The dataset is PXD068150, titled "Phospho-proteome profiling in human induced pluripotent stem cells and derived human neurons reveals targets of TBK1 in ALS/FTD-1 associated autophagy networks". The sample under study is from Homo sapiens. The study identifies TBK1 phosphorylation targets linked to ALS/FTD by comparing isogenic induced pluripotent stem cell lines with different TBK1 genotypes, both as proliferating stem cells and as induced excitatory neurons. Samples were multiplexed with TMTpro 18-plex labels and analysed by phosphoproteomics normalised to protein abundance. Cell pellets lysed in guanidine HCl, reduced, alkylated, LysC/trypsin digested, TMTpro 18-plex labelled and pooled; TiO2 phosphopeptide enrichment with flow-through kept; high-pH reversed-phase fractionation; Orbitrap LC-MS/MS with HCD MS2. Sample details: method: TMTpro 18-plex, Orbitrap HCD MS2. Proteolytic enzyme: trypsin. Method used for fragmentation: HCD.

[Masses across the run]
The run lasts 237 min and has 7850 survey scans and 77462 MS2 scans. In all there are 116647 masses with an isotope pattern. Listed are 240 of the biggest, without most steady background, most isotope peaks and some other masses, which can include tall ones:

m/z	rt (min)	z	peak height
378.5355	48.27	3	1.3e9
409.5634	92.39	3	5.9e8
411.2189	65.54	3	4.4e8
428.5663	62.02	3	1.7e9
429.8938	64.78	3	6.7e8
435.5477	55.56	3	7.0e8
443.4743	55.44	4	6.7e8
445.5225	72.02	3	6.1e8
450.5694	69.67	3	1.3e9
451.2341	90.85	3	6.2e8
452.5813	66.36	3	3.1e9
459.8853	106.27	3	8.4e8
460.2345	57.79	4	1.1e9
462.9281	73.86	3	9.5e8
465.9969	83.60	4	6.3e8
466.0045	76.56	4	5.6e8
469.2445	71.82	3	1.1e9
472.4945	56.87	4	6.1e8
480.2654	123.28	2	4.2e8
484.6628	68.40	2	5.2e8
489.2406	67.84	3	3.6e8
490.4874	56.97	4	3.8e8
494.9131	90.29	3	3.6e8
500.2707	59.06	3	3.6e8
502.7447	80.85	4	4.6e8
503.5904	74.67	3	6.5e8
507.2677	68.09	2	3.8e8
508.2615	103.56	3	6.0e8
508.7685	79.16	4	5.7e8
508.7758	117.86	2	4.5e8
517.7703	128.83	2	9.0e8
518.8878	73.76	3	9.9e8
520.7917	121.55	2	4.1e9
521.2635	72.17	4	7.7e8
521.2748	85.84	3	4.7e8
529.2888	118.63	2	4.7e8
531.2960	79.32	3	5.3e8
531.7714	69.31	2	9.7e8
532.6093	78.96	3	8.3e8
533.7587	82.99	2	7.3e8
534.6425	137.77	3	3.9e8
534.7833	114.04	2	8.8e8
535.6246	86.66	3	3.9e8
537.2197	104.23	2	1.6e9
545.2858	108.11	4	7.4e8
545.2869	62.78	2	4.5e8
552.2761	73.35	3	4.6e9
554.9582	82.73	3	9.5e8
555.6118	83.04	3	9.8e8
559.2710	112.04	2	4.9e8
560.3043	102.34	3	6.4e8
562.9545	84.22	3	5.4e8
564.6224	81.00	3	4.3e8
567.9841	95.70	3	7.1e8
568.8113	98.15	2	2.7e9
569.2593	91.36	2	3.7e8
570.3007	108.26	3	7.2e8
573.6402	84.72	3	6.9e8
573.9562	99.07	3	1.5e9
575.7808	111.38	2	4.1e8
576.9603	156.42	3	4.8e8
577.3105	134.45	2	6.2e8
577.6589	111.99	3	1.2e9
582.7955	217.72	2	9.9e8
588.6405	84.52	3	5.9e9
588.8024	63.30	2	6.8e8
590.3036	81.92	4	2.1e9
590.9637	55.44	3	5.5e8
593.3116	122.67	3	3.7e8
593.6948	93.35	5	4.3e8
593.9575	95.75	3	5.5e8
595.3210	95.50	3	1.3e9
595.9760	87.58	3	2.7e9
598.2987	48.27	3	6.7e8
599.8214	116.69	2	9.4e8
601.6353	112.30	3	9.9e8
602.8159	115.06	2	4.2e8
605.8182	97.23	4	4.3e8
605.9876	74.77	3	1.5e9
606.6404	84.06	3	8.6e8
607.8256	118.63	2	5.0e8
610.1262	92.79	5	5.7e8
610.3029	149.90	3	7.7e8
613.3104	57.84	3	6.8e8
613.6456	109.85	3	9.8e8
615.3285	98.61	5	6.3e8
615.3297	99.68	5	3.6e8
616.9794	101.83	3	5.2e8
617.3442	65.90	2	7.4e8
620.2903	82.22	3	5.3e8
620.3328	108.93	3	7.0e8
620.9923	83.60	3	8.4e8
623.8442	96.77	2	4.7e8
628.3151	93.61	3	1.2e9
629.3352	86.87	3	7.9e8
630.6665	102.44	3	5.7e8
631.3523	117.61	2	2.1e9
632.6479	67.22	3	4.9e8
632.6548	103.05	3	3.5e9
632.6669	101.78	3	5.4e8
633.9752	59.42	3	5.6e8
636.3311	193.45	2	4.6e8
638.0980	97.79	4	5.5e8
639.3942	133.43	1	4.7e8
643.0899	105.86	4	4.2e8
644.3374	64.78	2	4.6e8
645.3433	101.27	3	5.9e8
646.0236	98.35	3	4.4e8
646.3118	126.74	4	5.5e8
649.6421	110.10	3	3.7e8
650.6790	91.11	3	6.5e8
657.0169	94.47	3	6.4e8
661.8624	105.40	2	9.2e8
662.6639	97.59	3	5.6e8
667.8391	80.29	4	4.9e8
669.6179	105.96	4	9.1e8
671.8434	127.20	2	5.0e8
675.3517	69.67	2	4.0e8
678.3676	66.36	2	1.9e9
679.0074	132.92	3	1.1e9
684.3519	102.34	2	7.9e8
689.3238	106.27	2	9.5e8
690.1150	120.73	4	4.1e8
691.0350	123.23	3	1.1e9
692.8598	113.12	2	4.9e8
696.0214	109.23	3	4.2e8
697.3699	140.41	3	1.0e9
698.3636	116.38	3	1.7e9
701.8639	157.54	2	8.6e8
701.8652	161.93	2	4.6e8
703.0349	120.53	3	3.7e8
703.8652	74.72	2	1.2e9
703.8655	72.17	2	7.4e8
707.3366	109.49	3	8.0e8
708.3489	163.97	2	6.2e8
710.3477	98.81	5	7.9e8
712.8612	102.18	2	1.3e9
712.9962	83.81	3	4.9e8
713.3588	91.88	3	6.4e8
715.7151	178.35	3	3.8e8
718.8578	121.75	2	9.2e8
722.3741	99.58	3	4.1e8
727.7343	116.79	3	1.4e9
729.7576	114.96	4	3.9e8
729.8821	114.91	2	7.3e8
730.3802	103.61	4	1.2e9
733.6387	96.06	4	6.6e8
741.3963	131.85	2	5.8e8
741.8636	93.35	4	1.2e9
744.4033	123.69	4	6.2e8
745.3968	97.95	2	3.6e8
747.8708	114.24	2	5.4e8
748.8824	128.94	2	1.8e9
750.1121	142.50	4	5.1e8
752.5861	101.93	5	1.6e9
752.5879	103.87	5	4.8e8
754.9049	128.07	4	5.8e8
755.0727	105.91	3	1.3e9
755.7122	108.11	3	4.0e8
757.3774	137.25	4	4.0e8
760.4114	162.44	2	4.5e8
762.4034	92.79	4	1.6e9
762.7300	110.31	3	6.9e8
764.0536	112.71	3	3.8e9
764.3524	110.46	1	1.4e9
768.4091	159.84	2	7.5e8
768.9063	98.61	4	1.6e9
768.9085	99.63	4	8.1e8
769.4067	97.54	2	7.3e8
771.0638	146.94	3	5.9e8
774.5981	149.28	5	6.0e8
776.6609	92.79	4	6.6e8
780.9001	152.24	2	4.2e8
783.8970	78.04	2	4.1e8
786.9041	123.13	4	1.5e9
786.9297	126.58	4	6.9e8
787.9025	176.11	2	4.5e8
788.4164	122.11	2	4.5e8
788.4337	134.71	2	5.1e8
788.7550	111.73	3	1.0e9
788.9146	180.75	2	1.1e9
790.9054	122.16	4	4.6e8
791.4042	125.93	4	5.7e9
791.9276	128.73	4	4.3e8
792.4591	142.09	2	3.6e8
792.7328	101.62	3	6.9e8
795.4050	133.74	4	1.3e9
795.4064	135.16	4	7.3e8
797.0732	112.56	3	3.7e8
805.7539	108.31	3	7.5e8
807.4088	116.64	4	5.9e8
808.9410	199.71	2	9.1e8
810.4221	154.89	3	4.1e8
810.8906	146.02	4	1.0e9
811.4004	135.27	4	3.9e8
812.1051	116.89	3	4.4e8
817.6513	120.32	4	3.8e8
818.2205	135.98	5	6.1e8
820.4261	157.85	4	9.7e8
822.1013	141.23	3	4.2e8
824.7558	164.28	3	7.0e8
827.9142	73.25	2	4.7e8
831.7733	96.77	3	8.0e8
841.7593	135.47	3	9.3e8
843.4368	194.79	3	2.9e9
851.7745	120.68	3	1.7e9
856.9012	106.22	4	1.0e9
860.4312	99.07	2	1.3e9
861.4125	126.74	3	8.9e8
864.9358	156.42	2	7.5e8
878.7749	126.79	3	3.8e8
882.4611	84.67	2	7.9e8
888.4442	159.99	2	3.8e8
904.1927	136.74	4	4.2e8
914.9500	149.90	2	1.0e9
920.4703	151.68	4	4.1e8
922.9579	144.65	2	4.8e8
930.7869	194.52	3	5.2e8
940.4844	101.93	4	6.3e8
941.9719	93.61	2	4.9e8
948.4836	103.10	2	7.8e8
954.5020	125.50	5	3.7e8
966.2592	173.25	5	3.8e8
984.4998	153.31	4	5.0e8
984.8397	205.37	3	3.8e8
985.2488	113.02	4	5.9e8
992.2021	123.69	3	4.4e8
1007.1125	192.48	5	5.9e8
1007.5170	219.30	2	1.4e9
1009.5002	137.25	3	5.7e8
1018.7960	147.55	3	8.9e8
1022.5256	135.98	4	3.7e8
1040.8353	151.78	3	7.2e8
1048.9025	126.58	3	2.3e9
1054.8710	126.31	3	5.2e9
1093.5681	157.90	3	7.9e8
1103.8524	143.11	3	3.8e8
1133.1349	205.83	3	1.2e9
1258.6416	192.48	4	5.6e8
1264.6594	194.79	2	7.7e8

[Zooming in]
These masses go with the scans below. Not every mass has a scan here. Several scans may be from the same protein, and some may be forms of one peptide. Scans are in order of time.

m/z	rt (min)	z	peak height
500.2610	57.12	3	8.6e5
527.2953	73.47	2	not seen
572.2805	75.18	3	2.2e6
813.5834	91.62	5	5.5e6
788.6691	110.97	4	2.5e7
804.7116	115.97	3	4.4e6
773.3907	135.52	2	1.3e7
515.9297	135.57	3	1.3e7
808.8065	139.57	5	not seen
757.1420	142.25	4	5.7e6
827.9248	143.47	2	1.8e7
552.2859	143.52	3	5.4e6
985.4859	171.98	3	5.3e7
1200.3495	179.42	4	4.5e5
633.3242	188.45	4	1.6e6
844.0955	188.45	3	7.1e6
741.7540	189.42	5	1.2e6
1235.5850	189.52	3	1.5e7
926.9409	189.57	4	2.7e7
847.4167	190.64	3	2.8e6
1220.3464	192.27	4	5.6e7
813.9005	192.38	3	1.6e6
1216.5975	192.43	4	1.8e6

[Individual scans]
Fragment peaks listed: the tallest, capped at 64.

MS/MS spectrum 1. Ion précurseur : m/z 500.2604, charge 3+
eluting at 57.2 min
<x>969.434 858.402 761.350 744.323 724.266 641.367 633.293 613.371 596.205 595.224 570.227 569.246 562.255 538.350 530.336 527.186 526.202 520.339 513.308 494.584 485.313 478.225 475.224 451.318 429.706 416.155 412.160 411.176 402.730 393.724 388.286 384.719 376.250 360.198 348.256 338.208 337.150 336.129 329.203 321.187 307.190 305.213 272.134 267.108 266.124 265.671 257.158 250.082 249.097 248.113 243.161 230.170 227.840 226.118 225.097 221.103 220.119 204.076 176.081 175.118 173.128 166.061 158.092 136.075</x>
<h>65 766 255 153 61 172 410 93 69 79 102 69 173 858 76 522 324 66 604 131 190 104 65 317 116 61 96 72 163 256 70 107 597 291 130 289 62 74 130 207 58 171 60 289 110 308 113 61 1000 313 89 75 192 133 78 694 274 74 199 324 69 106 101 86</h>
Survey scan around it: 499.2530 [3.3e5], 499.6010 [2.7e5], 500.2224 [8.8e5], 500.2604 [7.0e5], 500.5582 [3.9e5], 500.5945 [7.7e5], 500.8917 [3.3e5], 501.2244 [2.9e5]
Peak assignments: 175.118: y1 +R | 360.198: y3 +AN | 475.224: y4 +D | 562.255: y5 +S | 633.293: y6 +A | 761.350: y7 +Q | 858.402: y8 +P | 429.706: y8(2+) | 376.250: b1 +(tmtpro)-A | 513.308: b2 +H | 257.158: b2(2+) | 641.367: b3 +Q | 321.187: b3(2+) | 158.092: y1-NH3 | 272.134: y2-NH3 | 744.323: y7-NH3 | 969.434: y9-NH3 | 348.256: a1 | 485.313: a2 | 613.371: a3 | 494.584: p-NH3(3+) | 305.213: cleaved tag
Ranked matches: {"(tmtpro)-AHQPQASDANR": "secure"}
Source protein: Centrosomal protein of 68 kDa (CEP68, Q76N32)

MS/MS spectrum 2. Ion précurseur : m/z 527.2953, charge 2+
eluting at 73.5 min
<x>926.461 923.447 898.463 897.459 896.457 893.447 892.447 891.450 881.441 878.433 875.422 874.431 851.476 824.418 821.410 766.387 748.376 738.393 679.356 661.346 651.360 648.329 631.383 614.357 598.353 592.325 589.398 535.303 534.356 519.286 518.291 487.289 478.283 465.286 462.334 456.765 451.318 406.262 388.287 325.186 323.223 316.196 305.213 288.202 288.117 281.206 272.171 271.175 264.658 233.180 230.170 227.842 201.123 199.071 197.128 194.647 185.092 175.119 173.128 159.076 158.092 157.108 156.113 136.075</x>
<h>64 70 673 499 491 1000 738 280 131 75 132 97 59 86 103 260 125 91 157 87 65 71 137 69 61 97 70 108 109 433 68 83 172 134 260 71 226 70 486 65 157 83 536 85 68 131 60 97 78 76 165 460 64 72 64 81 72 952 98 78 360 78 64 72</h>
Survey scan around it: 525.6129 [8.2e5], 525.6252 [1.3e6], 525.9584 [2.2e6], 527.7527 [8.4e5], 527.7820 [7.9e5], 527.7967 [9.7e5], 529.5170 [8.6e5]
Peak assignments: 175.119: y1 +R | 288.202: y2 +L | 519.286: y5 +GSS | 648.329: y6 +E | 406.262: b1 +(tmtpro)-T | 535.303: b2 +E | 592.325: b3 +G | 679.356: b4 +S | 766.387: b5 +S | 157.108: y1-H2O | 158.092: y1-NH3 | 271.175: y2-NH3 | 661.346: b4-H2O | 748.376: b5-H2O | 651.360: a4 | 738.393: a5 | 518.291: p-H2O(2+) | 305.213: cleaved tag
Ranked matches: {"(tmtpro)-TEGSSLR": "secure"}
Source protein: Lysine-specific demethylase 3B (KDM3B, Q7LBC6)

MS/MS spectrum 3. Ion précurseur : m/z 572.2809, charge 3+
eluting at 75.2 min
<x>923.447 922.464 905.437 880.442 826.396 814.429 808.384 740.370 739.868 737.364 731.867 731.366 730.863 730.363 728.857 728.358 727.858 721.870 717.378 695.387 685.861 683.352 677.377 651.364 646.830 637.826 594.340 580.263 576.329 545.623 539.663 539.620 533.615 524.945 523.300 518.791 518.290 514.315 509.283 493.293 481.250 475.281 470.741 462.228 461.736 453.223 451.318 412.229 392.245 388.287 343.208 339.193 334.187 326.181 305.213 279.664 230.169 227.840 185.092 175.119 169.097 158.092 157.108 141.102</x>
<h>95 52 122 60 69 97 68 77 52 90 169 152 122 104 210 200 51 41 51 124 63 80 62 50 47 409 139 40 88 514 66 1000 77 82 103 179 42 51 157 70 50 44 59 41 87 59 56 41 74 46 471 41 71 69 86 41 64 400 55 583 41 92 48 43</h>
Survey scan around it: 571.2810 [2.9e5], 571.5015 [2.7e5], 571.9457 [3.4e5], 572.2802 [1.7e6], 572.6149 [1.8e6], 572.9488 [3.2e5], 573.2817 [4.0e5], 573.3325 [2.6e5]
Peak assignments: 175.119: y1 +R | 343.208: y3 +PA | 392.245: b1 +(tmtpro)-S | 493.293: b2 +T | 594.340: b3 +T | 695.387: b4 +T | 523.300: b7(2+) +PPR | 157.108: y1-H2O | 158.092: y1-NH3 | 326.181: y3-NH3 | 412.229: y4-H3PO4 | 728.358: y6-H3PO4 | 922.464: y8-H3PO4 | 461.736: y8-H3PO4(2+) | 475.281: b2-H2O | 576.329: b3-H2O | 677.377: b4-H2O | 637.826: b9-H3PO4(2+) | 721.870: b11-H3PO4(2+) | 539.620: p-H3PO4(3+) | 141.102: int(PA-CO) | 169.097: int(PA) | 305.213: cleaved tag
Ranked matches: {"(tmtpro)-STTTPPRC(cam)S(ph)PAR": "secure"}
Source protein: Helicase SRCAP (SRCAP, Q6ZRS2)

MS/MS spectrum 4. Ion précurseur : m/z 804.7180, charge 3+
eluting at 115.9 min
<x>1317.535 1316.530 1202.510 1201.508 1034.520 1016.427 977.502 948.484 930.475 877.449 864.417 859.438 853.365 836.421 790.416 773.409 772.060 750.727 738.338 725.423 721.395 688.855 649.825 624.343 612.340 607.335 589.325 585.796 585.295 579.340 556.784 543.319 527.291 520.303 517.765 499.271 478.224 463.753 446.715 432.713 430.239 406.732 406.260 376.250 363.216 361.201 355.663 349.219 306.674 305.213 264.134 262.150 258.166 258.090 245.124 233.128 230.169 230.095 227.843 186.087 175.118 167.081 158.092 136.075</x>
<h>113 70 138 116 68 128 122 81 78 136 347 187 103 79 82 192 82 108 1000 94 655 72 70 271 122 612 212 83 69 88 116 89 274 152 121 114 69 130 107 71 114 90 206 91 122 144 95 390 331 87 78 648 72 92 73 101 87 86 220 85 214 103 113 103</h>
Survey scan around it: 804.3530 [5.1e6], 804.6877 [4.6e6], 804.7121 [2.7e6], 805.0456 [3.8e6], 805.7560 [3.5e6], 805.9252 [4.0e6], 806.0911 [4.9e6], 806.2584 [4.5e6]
Peak assignments: 175.118: y1 +R | 262.150: y2 +S | 430.239: y4 +PA | 527.291: y5 +P | 624.343: y6 +P | 721.395: y7 +P | 361.201: y7(2+) | 376.250: b1 +(tmtpro)-A | 520.303: b3 +GS | 607.335: b4 +S | 864.417: b6 +PC(cam) | 977.502: b7 +L | 1034.520: b8 +G | 158.092: y1-NH3 | 245.124: y2-NH3 | 790.416: y8-H3PO4 | 877.449: y9-H3PO4 | 948.484: y10-H3PO4 | 589.325: b4-H2O | 579.340: a4 | 836.421: a6 | 230.095: int(PC(cam)-CO) | 258.090: int(PC(cam)) | 305.213: cleaved tag
Ranked matches: {"(tmtpro)-AGSSPC(cam)LGSSSAASS(ph)PPPPASR": "probable", "(tmtpro)-AGSSPC(cam)LGSSSAAS(ph)SPPPPASR": "outside chance"}
The site of the modification is ambiguous.
Source protein: Helicase SRCAP (SRCAP, Q6ZRS2)

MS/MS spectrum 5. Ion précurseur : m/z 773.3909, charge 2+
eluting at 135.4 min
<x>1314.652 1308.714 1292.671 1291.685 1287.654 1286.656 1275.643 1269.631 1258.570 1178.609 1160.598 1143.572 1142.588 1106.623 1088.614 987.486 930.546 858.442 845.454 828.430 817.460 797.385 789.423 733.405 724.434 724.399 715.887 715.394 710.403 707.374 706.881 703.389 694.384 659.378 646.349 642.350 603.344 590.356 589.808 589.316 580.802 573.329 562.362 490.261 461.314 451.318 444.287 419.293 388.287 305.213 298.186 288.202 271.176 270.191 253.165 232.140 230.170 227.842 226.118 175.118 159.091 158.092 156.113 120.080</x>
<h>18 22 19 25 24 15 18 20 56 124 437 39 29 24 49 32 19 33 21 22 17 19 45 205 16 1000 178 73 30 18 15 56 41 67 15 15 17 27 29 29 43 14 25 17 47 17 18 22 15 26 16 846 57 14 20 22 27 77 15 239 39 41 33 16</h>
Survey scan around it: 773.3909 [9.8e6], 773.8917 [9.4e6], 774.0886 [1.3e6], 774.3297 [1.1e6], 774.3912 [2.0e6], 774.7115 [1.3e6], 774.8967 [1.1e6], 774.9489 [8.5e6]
Peak assignments: 175.118: y1 +R | 288.202: y2 +I | 490.261: y4 +SD | 603.344: y5 +I | 789.423: y6 +W | 461.314: b1 +(tmtpro)-R | 590.356: b2 +E | 1258.570: b7 | 158.092: y1-NH3 | 270.191: y2-H2O | 271.176: y2-NH3 | 858.442: y7-H3PO4 | 987.486: y8-H3PO4 | 573.329: b2-NH3 | 659.378: b3-H3PO4 | 845.454: b4-H3PO4 | 1160.598: b7-H3PO4 | 580.802: b7-H3PO4(2+) | 562.362: a2 | 724.399: p-H3PO4(2+) | 159.091: W immonium | 305.213: cleaved tag
Ranked matches: {"(tmtpro)-RES(ph)WISDIR": "secure"}
Source protein: Coronin-7 (CORO7, P57737)

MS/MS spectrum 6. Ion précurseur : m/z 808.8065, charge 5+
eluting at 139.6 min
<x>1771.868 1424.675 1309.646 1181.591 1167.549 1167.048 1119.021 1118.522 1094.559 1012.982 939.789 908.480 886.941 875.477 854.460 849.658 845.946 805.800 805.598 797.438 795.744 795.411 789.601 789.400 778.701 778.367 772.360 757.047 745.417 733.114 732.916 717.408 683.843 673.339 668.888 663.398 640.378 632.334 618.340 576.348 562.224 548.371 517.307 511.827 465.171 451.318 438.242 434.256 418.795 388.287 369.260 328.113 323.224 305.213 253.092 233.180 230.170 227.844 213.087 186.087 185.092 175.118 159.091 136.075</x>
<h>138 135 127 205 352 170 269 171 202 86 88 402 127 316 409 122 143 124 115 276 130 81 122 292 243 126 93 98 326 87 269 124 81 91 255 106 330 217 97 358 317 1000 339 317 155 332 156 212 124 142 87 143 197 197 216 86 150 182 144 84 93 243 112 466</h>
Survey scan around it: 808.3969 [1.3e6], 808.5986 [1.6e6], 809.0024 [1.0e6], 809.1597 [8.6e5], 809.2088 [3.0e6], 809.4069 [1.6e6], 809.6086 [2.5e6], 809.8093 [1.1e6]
Peak assignments: 175.118: y1 +R | 517.307: y4 +QTL | 632.334: y5 +D | 745.417: y6 +L | 908.480: y7 +Y | 1094.559: y8 +W | 1181.591: y9 +S | 1309.646: y10 +Q | 1424.675: y11 +D | 1771.868: y14 +PIH | 1118.522: y18(2+) | 1167.048: y19(2+) +P | 778.367: y19(3+) | 369.260: b1(2+) +(tmtpro)-K(tmtpro) | 418.795: b2(2+) +V | 511.827: b4(2+) +GE | 576.348: b5(2+) +E | 640.378: b6(2+) +Q | 668.888: b7(2+) +G | 732.916: b8(2+) +Q | 797.438: b9(2+) +E | 854.460: b10(2+) +N | 757.047: b15(3+) | 789.400: b16(3+) +P | 772.360: y12-H2O(2+) | 845.946: b10-NH3(2+) | 185.092: int(PD-CO) | 186.087: int(QG) | 213.087: int(PD) | 253.092: int(DH) | 465.171: int(PDHD) | 562.224: int(PPDHD) | 136.075: Y immonium | 159.091: W immonium | 305.213: cleaved tag | 778.701: y19(3+) M+1 | 1119.021: y18(2+) M+1 | 1167.549: y19(2+) M+1
Ranked matches: {"(tmtpro)-K(tmtpro)VGEEQGQENPPDHDPIHDQSWYLDQTLR": "secure"}
Source protein: Lysine-specific demethylase 3B (KDM3B, Q7LBC6)

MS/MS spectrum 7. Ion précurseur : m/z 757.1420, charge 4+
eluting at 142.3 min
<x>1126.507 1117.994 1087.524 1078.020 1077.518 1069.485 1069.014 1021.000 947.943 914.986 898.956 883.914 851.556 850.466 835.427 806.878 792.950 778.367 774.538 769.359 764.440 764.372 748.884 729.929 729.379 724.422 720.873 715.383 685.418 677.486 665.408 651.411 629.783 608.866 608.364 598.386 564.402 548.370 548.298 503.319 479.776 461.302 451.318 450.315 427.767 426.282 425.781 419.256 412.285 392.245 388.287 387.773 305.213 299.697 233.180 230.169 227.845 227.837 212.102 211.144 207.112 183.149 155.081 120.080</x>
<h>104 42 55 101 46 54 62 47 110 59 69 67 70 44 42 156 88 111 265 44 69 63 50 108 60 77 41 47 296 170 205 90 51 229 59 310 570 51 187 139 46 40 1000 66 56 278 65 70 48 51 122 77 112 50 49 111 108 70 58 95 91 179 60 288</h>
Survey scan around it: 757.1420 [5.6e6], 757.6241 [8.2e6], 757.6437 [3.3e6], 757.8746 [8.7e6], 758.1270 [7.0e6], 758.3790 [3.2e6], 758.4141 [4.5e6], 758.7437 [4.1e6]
Peak assignments: 451.318: y1 +K(tmtpro) | 564.402: y2 +L | 677.486: y3 +L | 774.538: y4 +P | 387.773: y4(2+) | 392.245: b1 +(tmtpro)-S | 629.783: b8(2+) | 778.367: b11(2+) +PTV | 806.878: b12(2+) +G | 883.914: b14(2+) +PG | 947.943: b15(2+) +Q | 1069.485: b17(2+) +QD | 1126.507: b18(2+) +N | 548.298: b3-H3PO4 | 729.379: b11-H3PO4(2+) | 769.359: b11-H2O(2+) | 898.956: b15-H3PO4(2+) | 1077.518: b18-H3PO4(2+) | 1117.994: b18-NH3(2+) | 155.081: int(GP) | 183.149: int(PL-CO) | 211.144: int(PL) | 212.102: int(NP) | 305.213: cleaved tag | 1078.020: b18-H3PO4(2+) M+1
Ranked matches: {"(tmtpro)-SSS(ph)PTEERPTVGPGQQDNPLLK(tmtpro)": "favoured", "(tmtpro)-SS(ph)SPTEERPTVGPGQQDNPLLK(tmtpro)": "outside chance"}
The site of the modification is ambiguous.
Source protein: Lysine-specific demethylase 3B (KDM3B, Q7LBC6)

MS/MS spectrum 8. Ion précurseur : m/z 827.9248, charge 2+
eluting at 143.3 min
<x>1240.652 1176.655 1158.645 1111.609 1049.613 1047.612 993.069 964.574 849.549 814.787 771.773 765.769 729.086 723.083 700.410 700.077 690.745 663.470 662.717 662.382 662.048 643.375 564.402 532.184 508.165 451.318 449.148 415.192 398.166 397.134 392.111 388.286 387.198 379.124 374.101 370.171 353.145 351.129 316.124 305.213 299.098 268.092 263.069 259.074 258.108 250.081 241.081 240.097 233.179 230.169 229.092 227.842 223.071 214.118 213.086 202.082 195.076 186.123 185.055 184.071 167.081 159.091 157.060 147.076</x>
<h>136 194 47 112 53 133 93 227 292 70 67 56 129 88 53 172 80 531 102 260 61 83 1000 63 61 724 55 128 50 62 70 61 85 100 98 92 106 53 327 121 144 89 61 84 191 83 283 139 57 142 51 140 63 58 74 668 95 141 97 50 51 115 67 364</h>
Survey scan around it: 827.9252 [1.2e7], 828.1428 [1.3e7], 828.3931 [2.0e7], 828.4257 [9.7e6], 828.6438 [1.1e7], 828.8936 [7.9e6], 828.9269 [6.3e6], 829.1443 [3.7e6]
Peak assignments: 451.318: y1 +K(tmtpro) | 564.402: y2 +L | 663.470: y3 +V | 849.549: y4 +W | 964.574: y5 +D | 1111.609: y6 +M(ox) | 1240.652: y7 +E | 202.082: b2 +SN | 316.124: b3 +N | 415.192: b4 +V | 1047.612: y6-CH4SO | 1176.655: y7-CH4SO | 184.071: b2-H2O | 185.055: b2-NH3 | 299.098: b3-NH3 | 398.166: b4-NH3 | 387.198: a4 | 186.123: int(NV-CO) | 214.118: int(NV) | 229.092: int(NN) | 263.069: int(M(ox)D) | 374.101: int(EM(ox)D-H2O) | 392.111: int(EM(ox)D) | 449.148: int(M(ox)DW) | 159.091: W immonium | 305.213: cleaved tag
Ranked matches: {"SNNVEM(ox)DWVLK(tmtpro)": "secure"}
Source protein: Heterogeneous nuclear ribonucleoprotein H (HNRNPH1, P31943)

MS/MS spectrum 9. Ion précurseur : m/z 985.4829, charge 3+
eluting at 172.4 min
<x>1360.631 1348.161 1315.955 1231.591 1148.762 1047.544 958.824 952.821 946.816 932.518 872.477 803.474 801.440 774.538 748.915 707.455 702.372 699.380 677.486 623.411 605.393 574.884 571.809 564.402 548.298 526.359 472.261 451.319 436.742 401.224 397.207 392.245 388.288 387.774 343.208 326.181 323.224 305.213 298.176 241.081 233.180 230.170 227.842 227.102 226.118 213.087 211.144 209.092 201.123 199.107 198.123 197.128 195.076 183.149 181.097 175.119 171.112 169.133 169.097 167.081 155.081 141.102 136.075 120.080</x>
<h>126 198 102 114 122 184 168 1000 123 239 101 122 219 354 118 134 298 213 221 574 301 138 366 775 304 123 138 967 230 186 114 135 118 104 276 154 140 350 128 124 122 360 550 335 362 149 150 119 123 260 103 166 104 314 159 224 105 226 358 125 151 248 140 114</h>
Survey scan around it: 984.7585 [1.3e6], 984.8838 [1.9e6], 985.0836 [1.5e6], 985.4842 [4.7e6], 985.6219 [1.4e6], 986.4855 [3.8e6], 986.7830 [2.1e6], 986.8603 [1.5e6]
Peak assignments: 175.119: y1 +R | 343.208: y3 +PA | 803.474: y7 | 932.518: y8 +E | 1047.544: y9 +D | 699.380: b6(2+) | 748.915: b7(2+) +V | 326.181: y3-NH3 | 1231.591: y11-H3PO4 | 1360.631: y12-H3PO4 | 952.821: p-H3PO4(3+) | 136.075: Y immonium | 305.213: cleaved tag
Ranked matches: {"(tmtpro)-WK(tmtpro)SEEEVES(ph)DDEYLALPAR": "probable"}
Source protein: Centrosomal protein of 68 kDa (CEP68, Q76N32)

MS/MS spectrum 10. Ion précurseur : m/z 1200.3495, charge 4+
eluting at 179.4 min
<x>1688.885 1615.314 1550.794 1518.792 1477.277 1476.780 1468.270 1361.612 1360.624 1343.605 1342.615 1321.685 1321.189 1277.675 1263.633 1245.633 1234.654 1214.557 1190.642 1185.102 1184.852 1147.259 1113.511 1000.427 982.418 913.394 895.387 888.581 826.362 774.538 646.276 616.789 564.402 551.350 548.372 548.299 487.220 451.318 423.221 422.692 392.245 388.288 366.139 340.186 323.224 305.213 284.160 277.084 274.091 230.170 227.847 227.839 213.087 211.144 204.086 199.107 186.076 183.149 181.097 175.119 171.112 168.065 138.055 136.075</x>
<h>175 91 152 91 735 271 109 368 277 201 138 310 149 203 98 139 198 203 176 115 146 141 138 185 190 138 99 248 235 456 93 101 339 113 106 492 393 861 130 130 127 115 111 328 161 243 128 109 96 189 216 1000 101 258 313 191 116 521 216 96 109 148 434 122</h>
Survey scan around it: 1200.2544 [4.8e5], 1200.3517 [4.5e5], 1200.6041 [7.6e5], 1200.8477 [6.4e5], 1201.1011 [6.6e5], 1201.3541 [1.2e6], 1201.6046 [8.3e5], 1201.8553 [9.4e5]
Peak assignments: 451.318: y1 +K(tmtpro) | 564.402: y2 +L | 774.538: y4 +PL | 888.581: y5 +N | 1190.642: y19(2+) | 1277.675: y21(2+) +SS | 1321.189: y22(2+) +S | 1476.780: y25(2+) +PTL | 392.245: b1 +(tmtpro)-S | 646.276: b3 +SS(ph) | 1360.624: b10 | 1468.270: y25-NH3(2+) | 548.299: b3-H3PO4 | 826.362: b5-H2O | 913.394: b6-H2O | 1000.427: b7-H2O | 1113.511: b8-H2O | 1214.557: b9-H2O | 1342.615: b10-H2O | 1343.605: b10-NH3 | 340.186: int(PIE) | 487.220: int(PIEM(ox)) | 305.213: cleaved tag | 1321.685: y22(2+) M+1 | 1477.277: y25(2+) M+1
Ranked matches: {"(tmtpro)-SSS(ph)PTSSLTQPIEM(ox)PTLSSSPTEERPTVGPGQQDNPLLK(tmtpro)": "favoured", "(tmtpro)-SS(ph)SPTSSLTQPIEM(ox)PTLSSSPTEERPTVGPGQQDNPLLK(tmtpro)": "outside chance"}
The site of the modification is ambiguous.
Source protein: Lysine-specific demethylase 3B (KDM3B, Q7LBC6)

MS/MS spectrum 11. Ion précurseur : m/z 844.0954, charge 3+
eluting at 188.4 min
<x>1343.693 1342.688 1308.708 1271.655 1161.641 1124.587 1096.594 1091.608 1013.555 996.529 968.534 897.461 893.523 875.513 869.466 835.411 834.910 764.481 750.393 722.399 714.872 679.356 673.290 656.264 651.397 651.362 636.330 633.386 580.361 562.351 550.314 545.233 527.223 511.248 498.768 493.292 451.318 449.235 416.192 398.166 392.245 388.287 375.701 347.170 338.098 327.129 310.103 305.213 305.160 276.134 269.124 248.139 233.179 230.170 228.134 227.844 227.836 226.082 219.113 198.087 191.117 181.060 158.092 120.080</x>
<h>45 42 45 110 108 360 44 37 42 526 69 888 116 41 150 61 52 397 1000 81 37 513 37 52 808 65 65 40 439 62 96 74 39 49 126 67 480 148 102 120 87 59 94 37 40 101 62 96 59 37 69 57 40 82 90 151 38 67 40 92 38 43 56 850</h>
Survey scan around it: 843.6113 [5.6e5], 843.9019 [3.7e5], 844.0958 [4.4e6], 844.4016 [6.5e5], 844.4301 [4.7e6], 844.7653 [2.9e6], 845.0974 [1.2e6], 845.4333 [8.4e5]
Peak assignments: 451.318: y1 +K(tmtpro) | 580.361: y2 +E | 651.397: y3 +A | 764.481: y4 +I | 893.523: y5 +E | 392.245: b1 +(tmtpro)-S | 493.292: b2 +T | 550.314: b3 +G | 679.356: b4 +E | 750.393: b5 +A | 897.461: b6 +F | 996.529: b7 +V | 1124.587: b8 +Q | 1271.655: b9 +F | 1342.688: b10 +A | 562.351: y2-H2O | 633.386: y3-H2O | 875.513: y5-H2O | 1161.641: y8-H3PO4 | 1308.708: y9-H3PO4 | 651.362: a4 | 722.399: a5 | 869.466: a6 | 968.534: a7 | 1096.594: a8 | 191.117: int(AF-CO) | 219.113: int(AF) | 228.134: int(VQ) | 248.139: int(QF-CO) | 276.134: int(QF) | 347.170: int(QFA) | 120.080: F immonium | 305.213: cleaved tag | 1343.693: b10 M+1
Ranked matches: {"(tmtpro)-STGEAFVQFAS(ph)QEIAEK(tmtpro)": "secure"}
Source protein: Heterogeneous nuclear ribonucleoprotein H (HNRNPH1, P31943) (or a close relative)

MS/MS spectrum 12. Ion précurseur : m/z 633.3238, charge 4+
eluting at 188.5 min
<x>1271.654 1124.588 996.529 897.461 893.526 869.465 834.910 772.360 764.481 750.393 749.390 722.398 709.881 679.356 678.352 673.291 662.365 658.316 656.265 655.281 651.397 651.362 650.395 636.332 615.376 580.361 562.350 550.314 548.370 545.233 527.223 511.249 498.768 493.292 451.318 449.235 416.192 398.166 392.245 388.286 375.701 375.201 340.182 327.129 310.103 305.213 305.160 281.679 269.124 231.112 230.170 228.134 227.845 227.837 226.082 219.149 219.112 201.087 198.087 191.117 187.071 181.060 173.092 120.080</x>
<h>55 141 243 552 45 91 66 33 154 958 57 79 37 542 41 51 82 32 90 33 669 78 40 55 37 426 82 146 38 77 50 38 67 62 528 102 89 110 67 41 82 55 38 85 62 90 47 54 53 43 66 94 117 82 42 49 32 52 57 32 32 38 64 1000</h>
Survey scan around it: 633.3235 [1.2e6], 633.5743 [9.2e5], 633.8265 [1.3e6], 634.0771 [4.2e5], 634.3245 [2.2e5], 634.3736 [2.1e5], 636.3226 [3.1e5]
The same neutral mass as scan 11, in a different charge state and at about the same time. Shared peaks include that scan's b7, b8, b9, y1, y2, y3, y4 and y5.
Peak assignments: 451.318: y1 +K(tmtpro) | 580.361: y2 +E | 651.397: y3 +A | 764.481: y4 +I | 893.526: y5 +E | 392.245: b1 +(tmtpro)-S | 493.292: b2 +T | 550.314: b3 +G | 679.356: b4 +E | 750.393: b5 +A | 897.461: b6 +F | 996.529: b7 +V | 1124.588: b8 +Q | 1271.654: b9 +F | 562.350: y2-H2O | 281.679: y2-H2O(2+) | 651.362: a4 | 722.398: a5 | 869.465: a6 | 173.092: int(EA-CO) | 187.071: int(GE) | 191.117: int(AF-CO) | 201.087: int(EA) | 219.112: int(AF) | 228.134: int(VQ) | 375.201: int(FVQ) | 120.080: F immonium | 305.213: cleaved tag
Ranked matches: {"(tmtpro)-STGEAFVQFAS(ph)QEIAEK(tmtpro)": "secure"}
Source protein: Heterogeneous nuclear ribonucleoprotein H (HNRNPH1, P31943) (or a close relative)

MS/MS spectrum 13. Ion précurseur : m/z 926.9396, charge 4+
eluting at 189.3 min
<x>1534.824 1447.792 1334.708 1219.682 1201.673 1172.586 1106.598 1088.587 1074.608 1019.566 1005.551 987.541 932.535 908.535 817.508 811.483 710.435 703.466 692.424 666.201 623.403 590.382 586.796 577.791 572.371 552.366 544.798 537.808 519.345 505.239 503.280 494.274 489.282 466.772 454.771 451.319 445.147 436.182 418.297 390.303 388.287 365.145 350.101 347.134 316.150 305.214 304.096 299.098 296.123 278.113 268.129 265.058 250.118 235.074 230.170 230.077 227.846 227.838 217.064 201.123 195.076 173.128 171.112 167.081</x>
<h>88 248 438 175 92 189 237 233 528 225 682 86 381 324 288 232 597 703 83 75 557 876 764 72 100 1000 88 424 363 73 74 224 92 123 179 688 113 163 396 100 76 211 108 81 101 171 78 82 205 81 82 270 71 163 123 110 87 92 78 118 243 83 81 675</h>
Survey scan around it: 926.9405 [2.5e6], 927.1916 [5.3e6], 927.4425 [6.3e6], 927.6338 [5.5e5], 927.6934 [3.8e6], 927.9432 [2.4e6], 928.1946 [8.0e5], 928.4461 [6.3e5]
Peak assignments: 451.319: y1 +K(tmtpro) | 552.366: y2 +T | 623.403: y3 +A | 710.435: y4 +S | 811.483: y5 +T | 908.535: y6 +P | 454.771: y6(2+) | 1172.586: y8 +PS(ph) | 586.796: y8(2+) | 418.297: b1 +(tmtpro)-L | 519.345: b2 +T | 590.382: b3 +A | 703.466: b4 +L | 817.508: b5 +N | 932.535: b6 +D | 1019.566: b7 +S | 1106.598: b8 +S | 1219.682: b9 +L | 1334.708: b10 +D | 1447.792: b11 +L | 1534.824: b12 +S | 692.424: y4-H2O | 489.282: y7-H3PO4(2+) | 1074.608: y8-H3PO4 | 537.808: y8-H3PO4(2+) | 577.791: y8-H2O(2+) | 572.371: b3-H2O | 1088.587: b8-H2O | 1201.673: b9-H2O | 390.303: a1 | 173.128: int(SL-CO) | 201.123: int(SL) | 217.064: int(SM(ox)-H2O) | 230.077: int(ND) | 235.074: int(SM(ox)) | 265.058: int(PS(ph)) | 316.150: int(SLD) | 350.101: int(SM(ox)D) | 305.214: cleaved tag
Ranked matches: {"(tmtpro)-LTALNDSSLDLSM(ox)DSDNSM(ox)SVPS(ph)PTSATK(tmtpro)": "secure"}
Source protein: Poly(A) polymerase alpha (PAPOLA, P51003)

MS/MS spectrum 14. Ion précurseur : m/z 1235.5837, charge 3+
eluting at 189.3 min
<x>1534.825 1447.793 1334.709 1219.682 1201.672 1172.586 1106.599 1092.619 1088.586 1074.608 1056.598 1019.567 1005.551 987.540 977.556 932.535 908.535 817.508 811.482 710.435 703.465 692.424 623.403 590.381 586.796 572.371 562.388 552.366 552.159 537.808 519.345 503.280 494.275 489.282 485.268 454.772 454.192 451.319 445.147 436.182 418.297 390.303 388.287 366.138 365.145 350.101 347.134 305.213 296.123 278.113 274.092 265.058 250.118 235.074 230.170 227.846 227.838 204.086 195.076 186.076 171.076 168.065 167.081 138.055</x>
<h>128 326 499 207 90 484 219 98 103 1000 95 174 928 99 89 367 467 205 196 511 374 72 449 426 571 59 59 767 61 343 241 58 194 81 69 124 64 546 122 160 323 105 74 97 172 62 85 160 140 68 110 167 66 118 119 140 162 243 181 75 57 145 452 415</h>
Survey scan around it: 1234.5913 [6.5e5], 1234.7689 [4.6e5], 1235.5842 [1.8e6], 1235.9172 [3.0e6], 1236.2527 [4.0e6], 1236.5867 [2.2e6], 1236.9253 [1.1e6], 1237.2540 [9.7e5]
The same neutral mass as scan 13, in a different charge state and at about the same time. Recurring here: that scan's y2, y3, y4, y5, y6, y6(2+), y8 and y8(2+).
Peak assignments: 451.319: y1 +K(tmtpro) | 552.366: y2 +T | 623.403: y3 +A | 710.435: y4 +S | 811.482: y5 +T | 908.535: y6 +P | 454.772: y6(2+) | 1172.586: y8 +PS(ph) | 586.796: y8(2+) | 418.297: b1 +(tmtpro)-L | 519.345: b2 +T | 590.381: b3 +A | 703.465: b4 +L | 817.508: b5 +N | 932.535: b6 +D | 1019.567: b7 +S | 1106.599: b8 +S | 1219.682: b9 +L | 1334.709: b10 +D | 1447.793: b11 +L | 1534.825: b12 +S | 692.424: y4-H2O | 977.556: y7-H3PO4 | 489.282: y7-H3PO4(2+) | 1074.608: y8-H3PO4 | 537.808: y8-H3PO4(2+) | 572.371: b3-H2O | 1088.586: b8-H2O | 1201.672: b9-H2O | 390.303: a1 | 562.388: a3 | 235.074: int(SM(ox)) | 265.058: int(PS(ph)) | 350.101: int(SM(ox)D) | 305.213: cleaved tag
Ranked matches: {"(tmtpro)-LTALNDSSLDLSM(ox)DSDNSM(ox)SVPS(ph)PTSATK(tmtpro)": "secure"}
Source protein: Poly(A) polymerase alpha (PAPOLA, P51003)

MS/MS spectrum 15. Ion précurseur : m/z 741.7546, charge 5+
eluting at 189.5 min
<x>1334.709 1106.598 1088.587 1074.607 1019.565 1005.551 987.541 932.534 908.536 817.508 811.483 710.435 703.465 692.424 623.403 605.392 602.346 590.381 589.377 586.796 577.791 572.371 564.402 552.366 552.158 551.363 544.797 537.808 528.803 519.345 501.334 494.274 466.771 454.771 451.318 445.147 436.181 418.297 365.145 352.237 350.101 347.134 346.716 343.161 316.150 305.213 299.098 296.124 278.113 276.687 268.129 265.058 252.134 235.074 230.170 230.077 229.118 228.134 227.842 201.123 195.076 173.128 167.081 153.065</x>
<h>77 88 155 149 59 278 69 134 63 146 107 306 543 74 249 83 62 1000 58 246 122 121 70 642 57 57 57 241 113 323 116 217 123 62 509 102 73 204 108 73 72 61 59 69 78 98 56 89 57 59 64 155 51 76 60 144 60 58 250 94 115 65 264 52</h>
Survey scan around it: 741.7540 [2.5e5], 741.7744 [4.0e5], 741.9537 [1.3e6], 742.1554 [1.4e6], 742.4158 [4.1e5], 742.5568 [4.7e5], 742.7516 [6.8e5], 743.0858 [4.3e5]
Same neutral mass as scan 13, in a different charge state and at about the same time. Recurring here: scan 13's y1, y2, y3, y4, y5, y6, y6(2+) and y8(2+).
Peak assignments: 451.318: y1 +K(tmtpro) | 552.366: y2 +T | 276.687: y2(2+) | 623.403: y3 +A | 710.435: y4 +S | 811.483: y5 +T | 908.536: y6 +P | 454.771: y6(2+) | 586.796: y8(2+) +PS(ph) | 418.297: b1 +(tmtpro)-L | 519.345: b2 +T | 590.381: b3 +A | 703.465: b4 +L | 817.508: b5 +N | 932.534: b6 +D | 1019.565: b7 +S | 1106.598: b8 +S | 1334.709: b10 +LD | 605.392: y3-H2O | 692.424: y4-H2O | 346.716: y4-H2O(2+) | 1074.607: y8-H3PO4 | 537.808: y8-H3PO4(2+) | 577.791: y8-H2O(2+) | 501.334: b2-H2O | 572.371: b3-H2O | 1088.587: b8-H2O | 173.128: int(SL-CO) | 201.123: int(SL) | 228.134: int(LN) | 229.118: int(LD) | 230.077: int(ND) | 235.074: int(SM(ox)) | 265.058: int(PS(ph)) | 316.150: int(SLD) | 343.161: int(LND) | 350.101: int(SM(ox)D) | 305.213: cleaved tag
Ranked matches: {"(tmtpro)-LTALNDSSLDLSM(ox)DSDNSM(ox)SVPS(ph)PTSATK(tmtpro)": "secure"}
Source protein: Poly(A) polymerase alpha (PAPOLA, P51003)

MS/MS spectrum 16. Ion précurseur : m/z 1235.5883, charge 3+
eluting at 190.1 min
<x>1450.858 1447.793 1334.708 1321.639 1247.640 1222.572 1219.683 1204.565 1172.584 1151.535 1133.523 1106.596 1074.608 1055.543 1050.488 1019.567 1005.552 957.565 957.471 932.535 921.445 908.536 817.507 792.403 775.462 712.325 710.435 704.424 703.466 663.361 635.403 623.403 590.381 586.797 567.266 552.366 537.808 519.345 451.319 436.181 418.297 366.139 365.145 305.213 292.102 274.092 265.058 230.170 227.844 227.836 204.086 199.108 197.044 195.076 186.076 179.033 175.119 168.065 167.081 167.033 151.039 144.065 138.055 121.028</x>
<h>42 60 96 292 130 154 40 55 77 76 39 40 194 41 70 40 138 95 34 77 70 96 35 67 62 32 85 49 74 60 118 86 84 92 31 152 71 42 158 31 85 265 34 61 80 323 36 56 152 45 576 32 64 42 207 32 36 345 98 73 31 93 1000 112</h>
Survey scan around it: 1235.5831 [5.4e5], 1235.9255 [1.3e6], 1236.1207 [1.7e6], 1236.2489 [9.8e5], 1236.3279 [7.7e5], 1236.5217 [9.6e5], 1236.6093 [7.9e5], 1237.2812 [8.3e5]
Same neutral mass as scan 15, in a different charge state. Shared peaks include that scan's b8, b10, y1, y2, y3, y4, y6 and y8(2+).
Peak assignments: 451.319: y1 +K(tmtpro) | 552.366: y2 +T | 623.403: y3 +A | 710.435: y4 +S | 908.536: y6 +PT | 1172.584: y8 +PS(ph) | 586.797: y8(2+) | 418.297: b1 +(tmtpro)-L | 519.345: b2 +T | 590.381: b3 +A | 703.466: b4 +L | 817.507: b5 +N | 932.535: b6 +D | 1019.567: b7 +S | 1106.596: b8 +S | 1219.683: b9 +L | 1334.708: b10 +D | 1447.793: b11 +L | 1074.608: y8-H3PO4 | 537.808: y8-H3PO4(2+) | 305.213: cleaved tag
Ranked matches: {"(tmtpro)-LTALNDSSLDLSM(ox)DSDNSM(ox)SVPS(ph)PTSATK(tmtpro)": "secure"}
Source protein: Poly(A) polymerase alpha (PAPOLA, P51003)

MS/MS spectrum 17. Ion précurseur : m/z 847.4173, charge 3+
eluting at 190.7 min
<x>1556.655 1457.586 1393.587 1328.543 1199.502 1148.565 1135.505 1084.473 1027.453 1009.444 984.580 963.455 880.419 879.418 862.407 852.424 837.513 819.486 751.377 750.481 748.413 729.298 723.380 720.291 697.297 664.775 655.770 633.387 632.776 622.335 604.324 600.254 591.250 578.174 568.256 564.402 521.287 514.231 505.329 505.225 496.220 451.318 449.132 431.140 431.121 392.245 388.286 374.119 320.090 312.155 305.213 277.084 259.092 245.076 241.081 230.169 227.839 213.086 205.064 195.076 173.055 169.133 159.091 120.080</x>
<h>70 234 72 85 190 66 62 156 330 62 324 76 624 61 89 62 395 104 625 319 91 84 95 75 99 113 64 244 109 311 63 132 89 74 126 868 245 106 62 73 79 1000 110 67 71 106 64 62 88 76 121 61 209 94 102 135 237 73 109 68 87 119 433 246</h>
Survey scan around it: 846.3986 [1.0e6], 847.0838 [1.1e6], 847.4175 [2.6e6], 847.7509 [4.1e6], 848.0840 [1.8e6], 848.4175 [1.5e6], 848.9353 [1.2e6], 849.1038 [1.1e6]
Peak assignments: 451.318: y1 +K(tmtpro) | 564.402: y2 +L | 750.481: y3 +W | 837.513: y4 +S | 984.580: y5 +F | 392.245: b1 +(tmtpro)-S | 521.287: b2 +E | 622.335: b3 +T | 751.377: b4 +E | 880.419: b5 +E | 1027.453: b6 +M(ox) | 1084.473: b7 +G | 1199.502: b8 +D | 1328.543: b9 +E | 1457.586: b10 +E | 1556.655: b11 +V | 604.324: b3-H2O | 862.407: b5-H2O | 963.455: b6-CH4SO | 1009.444: b6-H2O | 1135.505: b8-CH4SO | 1393.587: b10-CH4SO | 723.380: a4 | 852.424: a5 | 173.055: int(GD) | 205.064: int(M(ox)G) | 241.081: int(EE-H2O) | 245.076: int(DE) | 259.092: int(EE) | 277.084: int(EM(ox)) | 320.090: int(M(ox)GD) | 374.119: int(DEE) | 431.140: int(GDEE) | 449.132: int(EM(ox)GD) | 505.225: int(EEVF) | 120.080: F immonium | 159.091: W immonium | 305.213: cleaved tag
Ranked matches: {"(tmtpro)-SETEEM(ox)GDEEVFSWLK(tmtpro)": "secure"}
Source protein: Lysine-specific demethylase 3B (KDM3B, Q7LBC6)

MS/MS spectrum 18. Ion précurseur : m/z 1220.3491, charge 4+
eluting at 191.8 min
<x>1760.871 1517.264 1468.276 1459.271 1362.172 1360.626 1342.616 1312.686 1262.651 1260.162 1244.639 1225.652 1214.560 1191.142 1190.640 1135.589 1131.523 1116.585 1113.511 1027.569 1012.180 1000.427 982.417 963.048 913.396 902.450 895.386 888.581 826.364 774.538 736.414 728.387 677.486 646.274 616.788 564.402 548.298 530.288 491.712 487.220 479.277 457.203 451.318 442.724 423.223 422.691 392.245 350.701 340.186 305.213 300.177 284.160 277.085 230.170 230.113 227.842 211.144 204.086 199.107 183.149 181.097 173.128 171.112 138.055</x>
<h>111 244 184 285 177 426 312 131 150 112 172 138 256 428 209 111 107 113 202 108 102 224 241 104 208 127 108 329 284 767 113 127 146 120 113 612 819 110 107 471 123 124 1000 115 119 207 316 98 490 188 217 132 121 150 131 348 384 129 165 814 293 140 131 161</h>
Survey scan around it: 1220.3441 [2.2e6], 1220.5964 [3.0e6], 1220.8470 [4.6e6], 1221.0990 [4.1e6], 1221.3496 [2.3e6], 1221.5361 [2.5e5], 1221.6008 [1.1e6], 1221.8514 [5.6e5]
Peak assignments: 451.318: y1 +K(tmtpro) | 564.402: y2 +L | 677.486: y3 +L | 774.538: y4 +P | 888.581: y5 +N | 1190.640: y19(2+) | 392.245: b1 +(tmtpro)-S | 479.277: b2 +S | 646.274: b3 +S(ph) | 1131.523: b8 | 1360.626: b10 +TQ | 548.298: b3-H3PO4 | 826.364: b5-H2O | 913.396: b6-H2O | 1000.427: b7-H2O | 1113.511: b8-H2O | 1214.560: b9-H2O | 1262.651: b10-H3PO4 | 1342.616: b10-H2O | 171.112: int(PT-CO) | 181.097: int(PT-H2O) | 183.149: int(PI-CO) | 199.107: int(PT) | 211.144: int(PI) | 230.113: int(TQ) | 277.085: int(EM(ox)) | 340.186: int(PIE) | 487.220: int(PIEM(ox)) | 305.213: cleaved tag | 1191.142: y19(2+) M+1
Ranked matches: {"(tmtpro)-SSS(ph)PTSSLTQPIEM(ox)PTLSSS(ph)PTEERPTVGPGQQDNPLLK(tmtpro)": "uncertain", "(tmtpro)-SSS(ph)PTSSLTQPIEM(ox)PTLS(ph)SSPTEERPTVGPGQQDNPLLK(tmtpro)": "outside chance", "(tmtpro)-SSS(ph)PTSSLTQPIEM(ox)PTLSS(ph)SPTEERPTVGPGQQDNPLLK(tmtpro)": "outside chance", "(tmtpro)-SSS(ph)PTSSLTQPIEM(ox)PT(ph)LSSSPTEERPTVGPGQQDNPLLK(tmtpro)": "outside chance"}
The site of the modification is ambiguous.
Source protein: Lysine-specific demethylase 3B (KDM3B, Q7LBC6), if the peptide is right

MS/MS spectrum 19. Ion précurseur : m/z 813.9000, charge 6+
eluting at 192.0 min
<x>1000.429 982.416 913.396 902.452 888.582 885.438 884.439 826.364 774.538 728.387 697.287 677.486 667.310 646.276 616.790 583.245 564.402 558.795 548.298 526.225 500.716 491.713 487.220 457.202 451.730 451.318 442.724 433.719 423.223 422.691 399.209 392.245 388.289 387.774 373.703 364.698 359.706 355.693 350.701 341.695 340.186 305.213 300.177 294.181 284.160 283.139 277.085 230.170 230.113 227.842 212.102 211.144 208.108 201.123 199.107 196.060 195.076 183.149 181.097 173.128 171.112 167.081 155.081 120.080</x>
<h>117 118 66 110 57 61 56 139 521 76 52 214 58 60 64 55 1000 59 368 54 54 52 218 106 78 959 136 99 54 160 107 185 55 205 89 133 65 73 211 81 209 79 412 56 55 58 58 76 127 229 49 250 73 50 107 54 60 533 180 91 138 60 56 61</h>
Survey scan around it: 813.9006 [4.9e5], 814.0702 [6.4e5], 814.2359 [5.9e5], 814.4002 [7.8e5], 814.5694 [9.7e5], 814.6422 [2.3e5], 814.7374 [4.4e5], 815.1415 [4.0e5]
Peak assignments: 451.318: y1 +K(tmtpro) | 564.402: y2 +L | 677.486: y3 +L | 774.538: y4 +P | 387.774: y4(2+) | 888.582: y5 +N | 392.245: b1 +(tmtpro)-S | 646.276: b3 +SS(ph) | 548.298: b3-H3PO4 | 826.364: b5-H2O | 913.396: b6-H3PO4 | 1000.429: b7-H3PO4 | 155.081: int(GP) | 171.112: int(PT-CO) | 173.128: int(SL-CO) | 181.097: int(PT-H2O) | 183.149: int(PI-CO) | 199.107: int(PT) | 201.123: int(SL) | 211.144: int(PI) | 212.102: int(NP) | 230.113: int(TQ) | 277.085: int(EM(ox)) | 283.139: int(PGQ) | 340.186: int(PIE) | 487.220: int(PIEM(ox)) | 526.225: int(PGQQD) | 305.213: cleaved tag
Ranked matches: {"(tmtpro)-SSS(ph)PTS(ph)SLTQPIEM(ox)PTLSSSPTEERPTVGPGQQDNPLLK(tmtpro)": "outside chance", "(tmtpro)-SS(ph)SPTS(ph)SLTQPIEM(ox)PTLSSSPTEERPTVGPGQQDNPLLK(tmtpro)": "outside chance", "(tmtpro)-SSS(ph)PT(ph)SSLTQPIEM(ox)PTLSSSPTEERPTVGPGQQDNPLLK(tmtpro)": "outside chance"}
The site of the modification is ambiguous.
Source protein: Lysine-specific demethylase 3B (KDM3B, Q7LBC6), if the peptide is right

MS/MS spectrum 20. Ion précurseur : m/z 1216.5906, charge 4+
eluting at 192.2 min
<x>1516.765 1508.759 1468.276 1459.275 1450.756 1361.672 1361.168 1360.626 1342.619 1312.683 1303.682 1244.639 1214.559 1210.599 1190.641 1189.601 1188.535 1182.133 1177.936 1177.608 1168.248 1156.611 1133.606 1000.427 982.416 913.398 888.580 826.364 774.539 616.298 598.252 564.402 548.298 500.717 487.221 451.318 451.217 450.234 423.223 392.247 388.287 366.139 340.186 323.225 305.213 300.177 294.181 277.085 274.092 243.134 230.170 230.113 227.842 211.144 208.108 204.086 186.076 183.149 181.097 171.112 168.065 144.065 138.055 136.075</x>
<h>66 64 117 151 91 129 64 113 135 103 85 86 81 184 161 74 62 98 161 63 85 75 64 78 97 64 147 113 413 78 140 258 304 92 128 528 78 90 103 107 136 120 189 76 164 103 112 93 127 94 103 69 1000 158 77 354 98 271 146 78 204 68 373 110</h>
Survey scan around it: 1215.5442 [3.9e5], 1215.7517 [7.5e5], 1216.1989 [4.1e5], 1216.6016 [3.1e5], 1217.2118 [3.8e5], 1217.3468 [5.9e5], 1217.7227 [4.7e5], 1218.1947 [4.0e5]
Peak assignments: 451.318: y1 +K(tmtpro) | 564.402: y2 +L | 774.539: y4 +PL | 888.580: y5 +N | 1190.641: y19(2+) | 392.247: b1 +(tmtpro)-S | 1133.606: y18-NH3(2+) | 1182.133: y19-NH3(2+) | 1312.683: y22-NH3(2+) | 1468.276: y25-NH3(2+) | 548.298: b3-H3PO4 | 826.364: b5-H3PO4 | 913.398: b6-H3PO4 | 1000.427: b7-H3PO4 | 1214.559: b9-H3PO4 | 1342.619: b10-H3PO4 | 340.186: int(PIE) | 305.213: cleaved tag
Ranked matches: {"(tmtpro)-SSS(ph)PT(ph)SSLTQPIEMPTLSSSPTEERPTVGPGQQDNPLLK(tmtpro) as its M+1 isotope": "outside chance", "(tmtpro)-SSS(ph)PTS(ph)SLTQPIEMPTLSSSPTEERPTVGPGQQDNPLLK(tmtpro) as its M+1 isotope": "outside chance", "(tmtpro)-SSS(ph)PTSS(ph)LTQPIEMPTLSSSPTEERPTVGPGQQDNPLLK(tmtpro) as its M+1 isotope": "outside chance", "(tmtpro)-SSS(ph)PTSSLTQPIEMPTLSSS(ph)PTEERPTVGPGQQDNPLLK(tmtpro) as its M+1 isotope": "outside chance"}
The site of the modification is ambiguous.
Source protein: Lysine-specific demethylase 3B (KDM3B, Q7LBC6), if the peptide is right

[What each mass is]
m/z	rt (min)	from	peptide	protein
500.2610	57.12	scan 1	(tmtpro)-AHQPQASDANR	CEP68
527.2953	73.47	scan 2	(tmtpro)-TEGSSLR	KDM3B
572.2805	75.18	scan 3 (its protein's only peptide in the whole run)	(tmtpro)-STTTPPRC(cam)S(ph)PAR	SRCAP (rests on one peptide)
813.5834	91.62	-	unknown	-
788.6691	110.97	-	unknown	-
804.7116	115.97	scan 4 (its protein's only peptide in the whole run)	(tmtpro)-AGSSPC(cam)LGSSSAASS(ph)PPPPASR (site uncertain)	SRCAP (rests on one peptide)
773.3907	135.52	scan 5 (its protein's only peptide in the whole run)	(tmtpro)-RES(ph)WISDIR	CORO7 (rests on one peptide)
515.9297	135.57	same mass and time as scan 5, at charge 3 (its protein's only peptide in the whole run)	(tmtpro)-RES(ph)WISDIR	CORO7 (rests on one peptide)
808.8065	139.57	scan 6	(tmtpro)-K(tmtpro)VGEEQGQENPPDHDPIHDQSWYLDQTLR	KDM3B
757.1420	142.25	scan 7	(tmtpro)-SSS(ph)PTEERPTVGPGQQDNPLLK(tmtpro) (site uncertain)	KDM3B
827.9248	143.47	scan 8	SNNVEM(ox)DWVLK(tmtpro)	HNRNPH1
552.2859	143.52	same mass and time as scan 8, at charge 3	SNNVEM(ox)DWVLK(tmtpro)	HNRNPH1
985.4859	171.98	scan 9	(tmtpro)-WK(tmtpro)SEEEVES(ph)DDEYLALPAR	CEP68
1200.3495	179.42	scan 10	(tmtpro)-SSS(ph)PTSSLTQPIEM(ox)PTLSSSPTEERPTVGPGQQDNPLLK(tmtpro) (site uncertain)	KDM3B
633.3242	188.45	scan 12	(tmtpro)-STGEAFVQFAS(ph)QEIAEK(tmtpro)	HNRNPH1 (or a close relative)
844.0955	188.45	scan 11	(tmtpro)-STGEAFVQFAS(ph)QEIAEK(tmtpro)	HNRNPH1 (or a close relative)
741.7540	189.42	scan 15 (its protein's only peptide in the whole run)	(tmtpro)-LTALNDSSLDLSM(ox)DSDNSM(ox)SVPS(ph)PTSATK(tmtpro)	PAPOLA (rests on one peptide)
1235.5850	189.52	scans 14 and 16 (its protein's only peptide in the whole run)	(tmtpro)-LTALNDSSLDLSM(ox)DSDNSM(ox)SVPS(ph)PTSATK(tmtpro)	PAPOLA (rests on one peptide)
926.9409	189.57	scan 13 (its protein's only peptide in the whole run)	(tmtpro)-LTALNDSSLDLSM(ox)DSDNSM(ox)SVPS(ph)PTSATK(tmtpro)	PAPOLA (rests on one peptide)
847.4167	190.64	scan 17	(tmtpro)-SETEEM(ox)GDEEVFSWLK(tmtpro)	KDM3B
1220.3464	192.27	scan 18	(tmtpro)-SSS(ph)PTSSLTQPIEM(ox)PTLSSS(ph)PTEERPTVGPGQQDNPLLK(tmtpro) (uncertain)	KDM3B, if the peptide is right
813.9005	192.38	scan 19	(tmtpro)-SSS(ph)PTS(ph)SLTQPIEM(ox)PTLSSSPTEERPTVGPGQQDNPLLK(tmtpro) (only a guess)	KDM3B, if the peptide is right
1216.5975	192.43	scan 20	(tmtpro)-SSS(ph)PT(ph)SSLTQPIEMPTLSSSPTEERPTVGPGQQDNPLLK(tmtpro) as its M+1 isotope (only a guess)	KDM3B, if the peptide is right

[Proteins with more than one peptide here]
- Scans 1 and 9: 2 peptides of Centrosomal protein of 68 kDa (CEP68, Q76N32). These scans cover residues 78-88 and 470-488 of its 757 residues.
- Scans 2, 6, 7, 10 and 17: 5 peptides of Lysine-specific demethylase 3B (KDM3B, Q7LBC6). These scans cover residues 725-763, 1066-1081, 1288-1294 and 1631-1659 of its 1761 residues. Scans 18, 19 and 20 may belong here too.
- Scans 3 and 4: 2 peptides of Helicase SRCAP (SRCAP, Q6ZRS2). These scans cover residues 260-281 and 2422-2433 of its 3230 residues.
- Scans 8, 11 and 12: 2 peptides of Heterogeneous nuclear ribonucleoprotein H (HNRNPH1, P31943). These scans cover residues 88-98 and 151-167 of its 449 residues. 1 of the peptides could also come from a close relative.